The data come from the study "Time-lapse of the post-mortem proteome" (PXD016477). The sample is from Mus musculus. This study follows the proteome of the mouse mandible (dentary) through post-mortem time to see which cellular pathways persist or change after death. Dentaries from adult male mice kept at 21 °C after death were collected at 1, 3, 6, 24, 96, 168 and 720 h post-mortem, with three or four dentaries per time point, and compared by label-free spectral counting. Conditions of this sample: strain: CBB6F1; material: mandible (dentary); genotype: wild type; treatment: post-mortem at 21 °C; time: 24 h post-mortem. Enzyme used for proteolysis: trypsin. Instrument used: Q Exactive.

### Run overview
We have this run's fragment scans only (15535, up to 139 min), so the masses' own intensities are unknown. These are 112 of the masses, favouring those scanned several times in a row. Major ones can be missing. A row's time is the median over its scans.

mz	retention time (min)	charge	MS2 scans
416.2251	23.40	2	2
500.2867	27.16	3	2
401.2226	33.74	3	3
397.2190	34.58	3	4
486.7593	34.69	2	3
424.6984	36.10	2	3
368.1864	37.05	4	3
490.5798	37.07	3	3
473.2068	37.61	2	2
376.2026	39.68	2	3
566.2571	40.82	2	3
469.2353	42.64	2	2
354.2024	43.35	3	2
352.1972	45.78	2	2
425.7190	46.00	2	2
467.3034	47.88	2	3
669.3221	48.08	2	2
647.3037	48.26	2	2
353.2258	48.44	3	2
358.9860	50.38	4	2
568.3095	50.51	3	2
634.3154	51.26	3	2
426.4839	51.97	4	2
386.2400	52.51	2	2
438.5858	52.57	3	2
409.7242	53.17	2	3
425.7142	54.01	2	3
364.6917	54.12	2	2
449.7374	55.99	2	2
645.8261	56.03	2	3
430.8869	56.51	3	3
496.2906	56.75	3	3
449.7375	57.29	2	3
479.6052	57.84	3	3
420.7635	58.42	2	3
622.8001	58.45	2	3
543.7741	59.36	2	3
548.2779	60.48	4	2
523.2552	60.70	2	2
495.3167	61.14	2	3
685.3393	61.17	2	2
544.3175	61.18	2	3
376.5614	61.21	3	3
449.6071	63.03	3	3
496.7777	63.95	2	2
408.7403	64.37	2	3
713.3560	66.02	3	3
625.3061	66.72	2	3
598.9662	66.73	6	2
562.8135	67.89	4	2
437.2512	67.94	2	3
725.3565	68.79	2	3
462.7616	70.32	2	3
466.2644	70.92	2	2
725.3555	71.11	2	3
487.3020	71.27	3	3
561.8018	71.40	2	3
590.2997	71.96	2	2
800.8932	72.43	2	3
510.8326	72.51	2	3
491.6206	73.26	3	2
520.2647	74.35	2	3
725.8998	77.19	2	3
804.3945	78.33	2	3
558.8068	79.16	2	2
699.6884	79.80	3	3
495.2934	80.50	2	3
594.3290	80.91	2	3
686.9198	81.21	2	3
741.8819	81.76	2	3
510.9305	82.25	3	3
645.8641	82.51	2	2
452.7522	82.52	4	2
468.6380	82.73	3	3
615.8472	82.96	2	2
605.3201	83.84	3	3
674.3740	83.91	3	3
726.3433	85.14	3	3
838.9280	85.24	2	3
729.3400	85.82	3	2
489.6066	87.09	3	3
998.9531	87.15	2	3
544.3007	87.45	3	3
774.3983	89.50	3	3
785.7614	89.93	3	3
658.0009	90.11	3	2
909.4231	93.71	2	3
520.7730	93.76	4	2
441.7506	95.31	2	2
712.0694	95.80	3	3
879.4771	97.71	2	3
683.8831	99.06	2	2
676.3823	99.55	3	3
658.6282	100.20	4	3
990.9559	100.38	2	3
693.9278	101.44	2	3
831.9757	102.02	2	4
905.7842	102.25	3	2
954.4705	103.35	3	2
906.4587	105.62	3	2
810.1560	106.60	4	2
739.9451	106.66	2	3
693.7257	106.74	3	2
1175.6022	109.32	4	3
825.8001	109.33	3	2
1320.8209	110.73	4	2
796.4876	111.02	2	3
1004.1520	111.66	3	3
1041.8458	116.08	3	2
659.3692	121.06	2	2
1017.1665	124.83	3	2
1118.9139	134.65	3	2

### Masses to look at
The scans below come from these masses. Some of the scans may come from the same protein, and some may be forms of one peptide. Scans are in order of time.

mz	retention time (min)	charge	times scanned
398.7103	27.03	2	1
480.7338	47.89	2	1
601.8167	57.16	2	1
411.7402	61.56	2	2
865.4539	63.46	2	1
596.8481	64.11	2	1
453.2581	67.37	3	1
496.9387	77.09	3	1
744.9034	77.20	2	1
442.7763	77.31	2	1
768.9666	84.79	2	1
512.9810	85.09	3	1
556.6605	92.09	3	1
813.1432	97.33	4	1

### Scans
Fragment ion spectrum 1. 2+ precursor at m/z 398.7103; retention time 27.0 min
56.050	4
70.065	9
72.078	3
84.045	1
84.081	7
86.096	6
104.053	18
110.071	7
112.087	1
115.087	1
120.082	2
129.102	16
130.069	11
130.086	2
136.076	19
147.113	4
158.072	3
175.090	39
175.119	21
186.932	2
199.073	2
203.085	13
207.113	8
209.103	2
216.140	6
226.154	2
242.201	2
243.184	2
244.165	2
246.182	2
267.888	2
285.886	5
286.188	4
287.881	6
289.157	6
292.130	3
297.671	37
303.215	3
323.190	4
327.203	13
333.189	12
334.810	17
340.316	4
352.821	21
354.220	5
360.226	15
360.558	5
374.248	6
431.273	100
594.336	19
Ranked matches:
1. MAYGAKR (99%)
Assignments: 84.081 is imm. K-NH3 | 104.053 is imm. M | 112.087 is imm. R-NH3 | 136.076 is imm. Y | 175.090 is a2 | 175.119 is y1 | 203.085 is b2 | 216.140 is y4^2+ | 286.188 is y2-NH3 | 289.157 is y5-NH3^2+ | 292.130 is internal-AYG | 297.671 is y5^2+ | 303.215 is y2 | 333.189 is y6^2+ | 374.248 is y3 | 431.273 is y4 | 594.336 is y5

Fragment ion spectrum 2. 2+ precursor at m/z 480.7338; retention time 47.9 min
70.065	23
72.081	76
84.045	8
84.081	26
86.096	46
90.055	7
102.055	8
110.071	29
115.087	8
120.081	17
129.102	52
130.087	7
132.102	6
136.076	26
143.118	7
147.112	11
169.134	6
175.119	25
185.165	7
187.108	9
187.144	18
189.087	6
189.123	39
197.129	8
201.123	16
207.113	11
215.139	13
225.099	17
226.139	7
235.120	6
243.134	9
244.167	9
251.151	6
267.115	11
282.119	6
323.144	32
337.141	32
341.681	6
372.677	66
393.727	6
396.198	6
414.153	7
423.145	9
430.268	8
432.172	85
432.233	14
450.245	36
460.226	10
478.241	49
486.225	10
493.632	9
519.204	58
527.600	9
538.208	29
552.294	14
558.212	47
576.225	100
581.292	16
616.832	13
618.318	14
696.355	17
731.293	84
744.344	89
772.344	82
Ranked matches:
1. YMHSGPVVA (99%)
Assignments: 70.065 is imm. P | 72.081 is imm. V | 90.055 is y1 | 110.071 is imm. H | 136.076 is imm. Y | 169.134 is internal-PV-CO | 189.123 is y2 | 197.129 is internal-PV | 225.099 is internal-HS | 267.115 is a2 | 282.119 is internal-HSG | 337.141 is b6^2+ | 432.172 is b3 | 519.204 is b4 | 558.212 is b5-H2O | 576.225 is b5 | 772.344 is b7

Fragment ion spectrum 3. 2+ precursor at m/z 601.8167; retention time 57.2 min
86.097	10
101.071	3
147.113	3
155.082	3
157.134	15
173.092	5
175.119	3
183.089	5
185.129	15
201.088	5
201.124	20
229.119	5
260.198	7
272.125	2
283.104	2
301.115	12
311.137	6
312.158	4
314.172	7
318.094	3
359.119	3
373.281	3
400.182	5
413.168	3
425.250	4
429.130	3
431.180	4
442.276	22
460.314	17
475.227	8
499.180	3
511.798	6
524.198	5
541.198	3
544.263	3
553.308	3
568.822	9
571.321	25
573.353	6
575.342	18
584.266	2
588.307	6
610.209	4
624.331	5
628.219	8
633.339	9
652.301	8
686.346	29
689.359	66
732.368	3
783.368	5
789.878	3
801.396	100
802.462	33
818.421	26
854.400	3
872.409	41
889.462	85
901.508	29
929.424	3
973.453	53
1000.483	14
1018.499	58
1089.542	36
Ranked matches:
1. LAEAQDDSILK (99%)
Assignments: 86.097 is imm. L/I | 101.071 is imm. Q | 147.113 is y1 | 157.134 is a2 | 173.092 is internal-AE-CO | 185.129 is b2 | 201.088 is internal-AE | 201.124 is internal-SI | 260.198 is y2 | 272.125 is internal-AEA | 314.172 is b3 | 318.094 is internal-DDS | 359.119 is internal-QDD | 373.281 is y3 | 400.182 is internal-AEAQ | 431.180 is internal-DDSI | 460.314 is y4 | 575.342 is y5 | 801.396 is y7-NH3 | 818.421 is y7 | 889.462 is y8 | 1018.499 is y9 | 1089.542 is y10

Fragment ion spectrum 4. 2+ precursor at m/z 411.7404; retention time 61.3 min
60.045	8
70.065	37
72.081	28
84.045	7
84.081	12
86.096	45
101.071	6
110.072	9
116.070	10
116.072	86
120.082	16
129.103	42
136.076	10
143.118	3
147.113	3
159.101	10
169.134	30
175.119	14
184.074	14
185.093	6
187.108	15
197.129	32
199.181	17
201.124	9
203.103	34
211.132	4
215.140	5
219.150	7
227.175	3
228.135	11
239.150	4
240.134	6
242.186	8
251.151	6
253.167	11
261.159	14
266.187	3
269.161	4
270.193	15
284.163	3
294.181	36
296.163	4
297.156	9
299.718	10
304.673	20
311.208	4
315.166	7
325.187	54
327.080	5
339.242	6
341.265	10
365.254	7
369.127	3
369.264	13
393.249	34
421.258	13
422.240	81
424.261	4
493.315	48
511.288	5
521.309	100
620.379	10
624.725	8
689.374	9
Ranked matches:
1. VPPVQVSP (98%)
Assignments: 60.045 is imm. S | 70.065 is imm. P | 72.081 is imm. V | 84.045 is imm. Q-NH3 | 101.071 is imm. Q | 116.070 is y1 | 169.134 is a2 | 185.093 is y2-H2O | 197.129 is b2 | 203.103 is y2 | 266.187 is a3 | 284.163 is y3-H2O | 294.181 is b3 | 297.156 is internal-QVS-H2O | 315.166 is internal-QVS | 325.187 is internal-PVQ | 365.254 is a4 | 393.249 is b4 | 422.240 is internal-PPVQ | 493.315 is a5 | 511.288 is y5-H2O | 521.309 is b5 | 620.379 is b6

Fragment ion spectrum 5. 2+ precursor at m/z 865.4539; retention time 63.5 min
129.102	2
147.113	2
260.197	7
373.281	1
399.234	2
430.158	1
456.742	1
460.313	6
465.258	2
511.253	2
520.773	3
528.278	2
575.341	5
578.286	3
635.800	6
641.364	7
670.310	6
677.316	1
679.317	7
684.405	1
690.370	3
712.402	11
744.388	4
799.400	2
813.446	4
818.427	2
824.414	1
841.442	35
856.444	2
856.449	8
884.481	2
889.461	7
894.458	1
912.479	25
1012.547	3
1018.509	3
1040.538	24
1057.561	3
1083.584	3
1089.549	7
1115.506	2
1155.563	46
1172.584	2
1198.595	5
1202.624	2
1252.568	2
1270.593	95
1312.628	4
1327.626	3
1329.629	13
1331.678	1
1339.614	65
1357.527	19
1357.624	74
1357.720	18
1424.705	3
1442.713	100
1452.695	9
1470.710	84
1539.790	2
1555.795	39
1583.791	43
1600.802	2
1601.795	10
Against scan 3, this peptide measures about 527.27 Da heavier. The peaks in common include scan 3's y2, y3, y4, y5, y7, y8, y9 and y10. Shifted by that mass: that scan's b2 to 712.402 (b6 here), b3 to 841.442 (b7 here).
Ranked matches:
1. IERELAEAQDDSILK (99%)
Assignments: 129.102 is y1-H2O | 147.113 is y1 | 260.197 is y2 | 373.281 is y3 | 399.234 is b3 | 430.158 is internal-AQDD | 456.742 is b8^2+ | 460.313 is y4 | 511.253 is b4-NH3 | 520.773 is b9^2+ | 528.278 is b4 | 575.341 is y5 | 578.286 is b10^2+ | 635.800 is b11^2+ | 641.364 is b5 | 670.310 is b12-H2O^2+ | 679.317 is b12^2+ | 684.405 is a6 | 690.370 is y6 | 712.402 is b6 | 744.388 is y13^2+ | 813.446 is a7 | 818.427 is y7 | 824.414 is b7-NH3 | 841.442 is b7 | 856.449 is p-H2O^2+ | 884.481 is a8 | 889.461 is y8 | 912.479 is b8 | 1012.547 is a9 | 1018.509 is y9 | 1040.538 is b9 | 1089.549 is y10 | 1155.563 is b10 | 1202.624 is y11 | 1270.593 is b11 | 1329.629 is a12 | 1331.678 is y12 | 1339.614 is b12-H2O | 1357.624 is b12 | 1442.713 is a13 | 1452.695 is b13-H2O | 1470.710 is b13 | 1555.795 is a14 | 1583.791 is b14

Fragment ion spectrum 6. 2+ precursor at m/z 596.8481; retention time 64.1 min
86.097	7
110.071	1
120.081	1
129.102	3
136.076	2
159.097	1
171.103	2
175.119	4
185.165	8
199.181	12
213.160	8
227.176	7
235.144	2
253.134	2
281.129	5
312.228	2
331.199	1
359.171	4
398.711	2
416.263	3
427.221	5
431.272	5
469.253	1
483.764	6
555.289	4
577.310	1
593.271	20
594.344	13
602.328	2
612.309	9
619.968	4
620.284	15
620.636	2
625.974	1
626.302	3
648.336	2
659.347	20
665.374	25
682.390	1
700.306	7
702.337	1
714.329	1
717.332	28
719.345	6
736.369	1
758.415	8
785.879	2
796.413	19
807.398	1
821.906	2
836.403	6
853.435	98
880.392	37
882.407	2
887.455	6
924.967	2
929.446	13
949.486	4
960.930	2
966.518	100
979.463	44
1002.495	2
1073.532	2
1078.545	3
Ranked matches:
1. LIIGMAYGAKR (99%)
Assignments: 86.097 is imm. L/I | 136.076 is imm. Y | 175.119 is y1 | 199.181 is a2 | 227.176 is b2 | 398.711 is y7^2+ | 427.221 is y8^2+ | 431.272 is y4 | 483.764 is y9^2+ | 577.310 is y5-NH3 | 665.374 is y6 | 796.413 is y7 | 836.403 is y8-NH3 | 853.435 is y8 | 949.486 is y9-NH3 | 966.518 is y9

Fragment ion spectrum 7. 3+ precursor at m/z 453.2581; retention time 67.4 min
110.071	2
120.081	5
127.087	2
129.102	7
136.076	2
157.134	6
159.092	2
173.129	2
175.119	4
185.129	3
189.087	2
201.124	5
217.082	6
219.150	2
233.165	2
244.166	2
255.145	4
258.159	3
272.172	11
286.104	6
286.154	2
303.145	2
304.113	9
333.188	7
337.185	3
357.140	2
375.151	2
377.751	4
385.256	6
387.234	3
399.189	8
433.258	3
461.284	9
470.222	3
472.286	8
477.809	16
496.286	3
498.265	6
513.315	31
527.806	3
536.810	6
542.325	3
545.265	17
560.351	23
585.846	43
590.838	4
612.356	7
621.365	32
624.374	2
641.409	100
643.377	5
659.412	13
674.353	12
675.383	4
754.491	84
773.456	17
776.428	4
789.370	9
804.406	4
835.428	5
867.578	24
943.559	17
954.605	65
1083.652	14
Ranked matches:
1. VWEGLNVVKTGR (99%)
Assignments: 159.092 is imm. W | 175.119 is y1 | 258.159 is a2 | 286.154 is b2 | 333.188 is y3 | 387.234 is y7^2+ | 461.284 is y4 | 472.286 is y9^2+ | 527.806 is y10-H2O^2+ | 536.810 is y10^2+ | 560.351 is y5 | 641.409 is y6-H2O | 659.412 is y6 | 773.456 is y7 | 943.559 is y9

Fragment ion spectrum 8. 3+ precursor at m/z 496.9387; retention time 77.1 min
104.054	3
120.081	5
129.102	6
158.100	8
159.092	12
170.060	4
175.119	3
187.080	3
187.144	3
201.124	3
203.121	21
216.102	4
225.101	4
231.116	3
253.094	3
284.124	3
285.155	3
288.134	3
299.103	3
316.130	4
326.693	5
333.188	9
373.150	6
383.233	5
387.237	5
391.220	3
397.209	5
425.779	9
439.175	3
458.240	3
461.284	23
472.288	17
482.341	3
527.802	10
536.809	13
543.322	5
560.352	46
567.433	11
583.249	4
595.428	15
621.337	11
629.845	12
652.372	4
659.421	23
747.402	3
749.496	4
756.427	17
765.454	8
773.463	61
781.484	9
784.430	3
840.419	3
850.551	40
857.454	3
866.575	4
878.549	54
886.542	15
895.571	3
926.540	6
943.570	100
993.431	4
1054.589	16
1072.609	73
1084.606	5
Relative to scan 7, this peptide measures about 131.04 Da heavier. The peaks in common include that scan's y4, y5, y6, y7, y7^2+, y9, y9^2+ and y10^2+.
Ranked matches:
1. MVWEGLNVVKTGR (99%)
Assignments: 104.054 is imm. M | 159.092 is imm. W | 175.119 is y1 | 203.121 is a2 | 231.116 is b2 | 285.155 is internal-GLN | 288.134 is internal-WE-CO | 316.130 is internal-WE | 333.188 is y3 | 373.150 is internal-WEG | 387.237 is y7^2+ | 461.284 is y4 | 472.288 is y9^2+ | 527.802 is y10-H2O^2+ | 536.809 is y10^2+ | 543.322 is y5-NH3 | 560.352 is y5 | 621.337 is y11-NH3^2+ | 629.845 is y11^2+ | 659.421 is y6 | 773.463 is y7 | 886.542 is y8 | 926.540 is y9-NH3 | 943.570 is y9 | 1072.609 is y10

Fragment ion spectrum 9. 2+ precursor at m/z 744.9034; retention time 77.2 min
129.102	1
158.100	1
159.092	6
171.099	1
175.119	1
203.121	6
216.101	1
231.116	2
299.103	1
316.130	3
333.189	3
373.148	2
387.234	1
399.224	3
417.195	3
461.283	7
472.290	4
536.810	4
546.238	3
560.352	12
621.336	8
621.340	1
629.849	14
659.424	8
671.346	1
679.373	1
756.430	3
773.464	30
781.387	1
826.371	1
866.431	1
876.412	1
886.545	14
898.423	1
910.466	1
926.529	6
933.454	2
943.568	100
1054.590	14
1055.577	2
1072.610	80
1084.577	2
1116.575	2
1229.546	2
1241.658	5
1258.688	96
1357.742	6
Same neutral mass as scan 8, in a different charge state and at about the same time. Recurring here: scan 8's y7, y7^2+, y8, y9, y9^2+, y10, y10^2+ and y11^2+.
Ranked matches:
1. MVWEGLNVVKTGR (99%)
Assignments: 159.092 is imm. W | 175.119 is y1 | 203.121 is a2 | 231.116 is b2 | 316.130 is internal-WE | 333.189 is y3 | 373.148 is internal-WEG | 387.234 is y7^2+ | 417.195 is b3 | 461.283 is y4 | 472.290 is y9^2+ | 536.810 is y10^2+ | 546.238 is b4 | 560.352 is y5 | 621.336 is y11-NH3^2+ | 629.849 is y11^2+ | 659.424 is y6 | 756.430 is y7-NH3 | 773.464 is y7 | 886.545 is y8 | 943.568 is y9 | 1055.577 is y10-NH3 | 1072.610 is y10 | 1241.658 is y11-NH3 | 1258.688 is y11

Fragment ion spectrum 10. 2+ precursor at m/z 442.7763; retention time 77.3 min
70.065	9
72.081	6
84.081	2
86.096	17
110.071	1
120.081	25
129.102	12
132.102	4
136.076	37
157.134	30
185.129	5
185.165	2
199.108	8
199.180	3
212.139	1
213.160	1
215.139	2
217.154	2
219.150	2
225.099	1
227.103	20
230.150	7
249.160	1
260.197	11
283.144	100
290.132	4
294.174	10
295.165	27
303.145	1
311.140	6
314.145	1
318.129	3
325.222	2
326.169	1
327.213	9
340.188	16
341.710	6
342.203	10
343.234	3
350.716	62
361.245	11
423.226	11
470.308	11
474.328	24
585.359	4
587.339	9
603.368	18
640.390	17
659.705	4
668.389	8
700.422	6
Ranked matches:
1. AIPELTKL (50%)
2. ALPELTKL (50%)
The I/L forms fit the peaks equally well.
Assignments (best match): 70.065 is imm. P | 84.081 is imm. K-NH3 | 86.096 is imm. L/I | 132.102 is y1 | 157.134 is a2 | 185.129 is b2 | 260.197 is y2 | 340.188 is internal-IPE | 341.710 is y6-H2O^2+ | 342.203 is y6-NH3^2+ | 343.234 is y3-H2O | 350.716 is y6^2+ | 361.245 is y3 | 474.328 is y4 | 585.359 is y5-H2O | 603.368 is y5 | 700.422 is y6

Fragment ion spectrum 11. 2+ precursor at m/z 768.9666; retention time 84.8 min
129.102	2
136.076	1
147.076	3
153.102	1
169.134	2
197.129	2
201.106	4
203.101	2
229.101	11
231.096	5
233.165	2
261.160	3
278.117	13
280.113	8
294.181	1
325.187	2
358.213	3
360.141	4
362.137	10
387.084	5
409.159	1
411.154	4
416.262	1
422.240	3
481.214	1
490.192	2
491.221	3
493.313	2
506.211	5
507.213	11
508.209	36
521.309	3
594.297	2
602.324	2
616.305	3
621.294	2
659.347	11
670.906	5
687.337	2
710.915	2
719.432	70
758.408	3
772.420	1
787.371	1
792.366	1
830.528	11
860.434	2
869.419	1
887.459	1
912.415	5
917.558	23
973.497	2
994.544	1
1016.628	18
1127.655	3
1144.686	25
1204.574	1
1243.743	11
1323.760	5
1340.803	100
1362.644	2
Relative to scan 4, this peptide measures about 714.45 Da heavier. The peaks in common include that scan's b2, b3 and b5. Moved by the same mass: that scan's y1 to 830.528 (y7 here).
Ranked matches:
1. VPPVQVSPLIKFGR (99%)
Assignments: 169.134 is a2 | 197.129 is b2 | 294.181 is b3 | 325.187 is internal-PVQ | 422.240 is internal-PPVQ | 493.313 is a5 | 521.309 is b5 | 670.906 is y12^2+ | 710.915 is y13-NH3^2+ | 719.432 is y13^2+ | 830.528 is y7 | 917.558 is b9 | 1016.628 is y9 | 1127.655 is y10-NH3 | 1144.686 is y10 | 1243.743 is y11 | 1340.803 is y12

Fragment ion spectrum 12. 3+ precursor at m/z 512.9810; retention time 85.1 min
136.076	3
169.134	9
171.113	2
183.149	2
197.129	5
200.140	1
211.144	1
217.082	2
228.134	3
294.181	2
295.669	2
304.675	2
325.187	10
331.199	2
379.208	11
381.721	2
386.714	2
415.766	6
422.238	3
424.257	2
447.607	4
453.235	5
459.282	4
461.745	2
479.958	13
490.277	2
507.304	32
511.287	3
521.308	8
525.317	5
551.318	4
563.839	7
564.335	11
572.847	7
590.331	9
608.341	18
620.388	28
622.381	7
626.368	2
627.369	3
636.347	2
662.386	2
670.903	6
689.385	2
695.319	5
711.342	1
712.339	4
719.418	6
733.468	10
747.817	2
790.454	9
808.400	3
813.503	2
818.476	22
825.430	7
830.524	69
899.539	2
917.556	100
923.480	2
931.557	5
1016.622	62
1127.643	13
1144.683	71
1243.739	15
The same neutral mass as scan 11, at another charge and at about the same time. The peaks in common include scan 11's b3, b5, b9, y7, y9, y10, y11 and y12^2+.
Ranked matches:
1. VPPVQVSPLIKFGR (99%)
Assignments: 169.134 is a2 | 183.149 is internal-PL-CO | 197.129 is b2 | 200.140 is internal-VQ-CO | 211.144 is internal-PL | 228.134 is internal-VQ | 294.181 is b3 | 325.187 is internal-PVQ | 379.208 is y3 | 415.766 is y7^2+ | 422.238 is internal-PPVQ | 424.257 is internal-PVQV | 447.607 is y12^3+ | 459.282 is y8^2+ | 479.958 is y13^3+ | 490.277 is y4-NH3 | 507.304 is y4 | 511.287 is internal-PVQVS | 521.308 is b5 | 563.839 is y10-H2O^2+ | 564.335 is y10-NH3^2+ | 572.847 is y10^2+ | 608.341 is internal-PPVQVS | 622.381 is y11^2+ | 662.386 is y12-NH3^2+ | 670.903 is y12^2+ | 733.468 is y6 | 813.503 is y7-NH3 | 830.524 is y7 | 899.539 is b9-H2O | 917.556 is b9 | 1016.622 is y9 | 1127.643 is y10-NH3 | 1144.683 is y10 | 1243.739 is y11

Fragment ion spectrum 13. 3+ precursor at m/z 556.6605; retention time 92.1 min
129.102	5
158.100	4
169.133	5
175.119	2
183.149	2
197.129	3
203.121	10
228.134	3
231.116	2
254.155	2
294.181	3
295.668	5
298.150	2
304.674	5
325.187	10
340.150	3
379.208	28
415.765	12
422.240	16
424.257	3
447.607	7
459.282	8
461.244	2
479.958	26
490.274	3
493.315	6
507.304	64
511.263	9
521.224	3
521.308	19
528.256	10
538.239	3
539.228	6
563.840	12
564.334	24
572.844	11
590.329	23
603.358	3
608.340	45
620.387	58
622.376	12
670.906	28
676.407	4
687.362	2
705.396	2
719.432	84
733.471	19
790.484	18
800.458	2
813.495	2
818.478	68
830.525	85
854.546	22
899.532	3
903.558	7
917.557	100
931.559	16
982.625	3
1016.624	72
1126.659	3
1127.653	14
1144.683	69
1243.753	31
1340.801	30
Relative to scan 12, this peptide measures about 131.04 Da heavier. Shared peaks include scan 12's y9, y10, y10^2+, y11, y11^2+, y12^2+, y12^3+ and y13^3+.
Ranked matches:
1. MVPPVQVSPLIKFGR (99%)
Assignments: 169.133 is internal-VP-CO | 175.119 is y1 | 197.129 is internal-VP | 203.121 is a2 | 228.134 is internal-VQ | 231.116 is b2 | 254.155 is y4^2+ | 294.181 is internal-VPP | 325.187 is internal-PVQ | 379.208 is y3 | 415.765 is y7^2+ | 422.240 is internal-PPVQ | 424.257 is internal-PVQV | 447.607 is y12^3+ | 459.282 is y8^2+ | 479.958 is y13^3+ | 490.274 is y4-NH3 | 507.304 is y4 | 521.308 is internal-PPVQV | 563.840 is y10-H2O^2+ | 564.334 is y10-NH3^2+ | 572.844 is y10^2+ | 603.358 is y5-NH3 | 608.340 is internal-PPVQVS | 620.387 is y5 | 622.376 is y11^2+ | 670.906 is y12^2+ | 719.432 is y13^2+ | 733.471 is y6 | 813.495 is y7-NH3 | 830.525 is y7 | 917.557 is y8 | 1016.624 is y9 | 1127.653 is y10-NH3 | 1144.683 is y10 | 1243.753 is y11 | 1340.801 is y12

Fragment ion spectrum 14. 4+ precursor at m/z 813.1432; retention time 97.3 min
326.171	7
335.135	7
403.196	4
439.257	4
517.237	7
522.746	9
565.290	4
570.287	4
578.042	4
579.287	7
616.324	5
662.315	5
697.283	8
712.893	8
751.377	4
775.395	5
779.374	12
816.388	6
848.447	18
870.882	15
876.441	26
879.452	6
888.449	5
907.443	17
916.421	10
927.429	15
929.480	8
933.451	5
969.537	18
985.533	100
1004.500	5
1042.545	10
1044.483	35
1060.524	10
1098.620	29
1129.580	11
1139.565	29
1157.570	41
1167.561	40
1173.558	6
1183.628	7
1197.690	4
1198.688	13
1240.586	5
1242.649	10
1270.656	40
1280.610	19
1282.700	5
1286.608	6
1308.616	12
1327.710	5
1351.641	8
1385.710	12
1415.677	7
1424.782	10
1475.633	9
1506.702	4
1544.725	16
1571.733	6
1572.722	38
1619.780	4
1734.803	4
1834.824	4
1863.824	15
Ranked matches: no peptide assigned

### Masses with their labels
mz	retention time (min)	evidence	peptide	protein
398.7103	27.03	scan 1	MAYGAKR	Atp5me
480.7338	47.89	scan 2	YMHSGPVVA	Nme1
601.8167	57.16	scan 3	LAEAQDDSILK	Atp5me
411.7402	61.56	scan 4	VPPVQVSP	Atp5me
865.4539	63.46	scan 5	IERELAEAQDDSILK	Atp5me
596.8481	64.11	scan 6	LIIGMAYGAKR	Atp5me
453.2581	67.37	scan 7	VWEGLNVVKTGR	Nme1 (or a close relative)
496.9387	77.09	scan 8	MVWEGLNVVKTGR	Nme1 (or a close relative)
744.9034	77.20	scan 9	MVWEGLNVVKTGR	Nme1 (or a close relative)
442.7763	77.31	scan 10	AIPELTKL (I or L uncertain)	Ctnnb1 (or a close relative)
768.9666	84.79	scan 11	VPPVQVSPLIKFGR	Atp5me
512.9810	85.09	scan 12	VPPVQVSPLIKFGR	Atp5me
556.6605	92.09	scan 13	MVPPVQVSPLIKFGR	Atp5me
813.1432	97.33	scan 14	unknown	-

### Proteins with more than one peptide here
- Scans 1, 3, 4, 5, 6, 11, 12 and 13: 7 peptides of ATP synthase F(0) complex subunit e, mitochondrial (Atp5me, Q06185). These scans cover residues 1-15, 19-29 and 57-71 of its 71 residues.
- Scans 2, 7, 8 and 9: 3 peptides of Nucleoside diphosphate kinase A (Nme1, P15532). These scans cover residues 67-88 of its 152 residues. 2 of the peptides could also come from a close relative.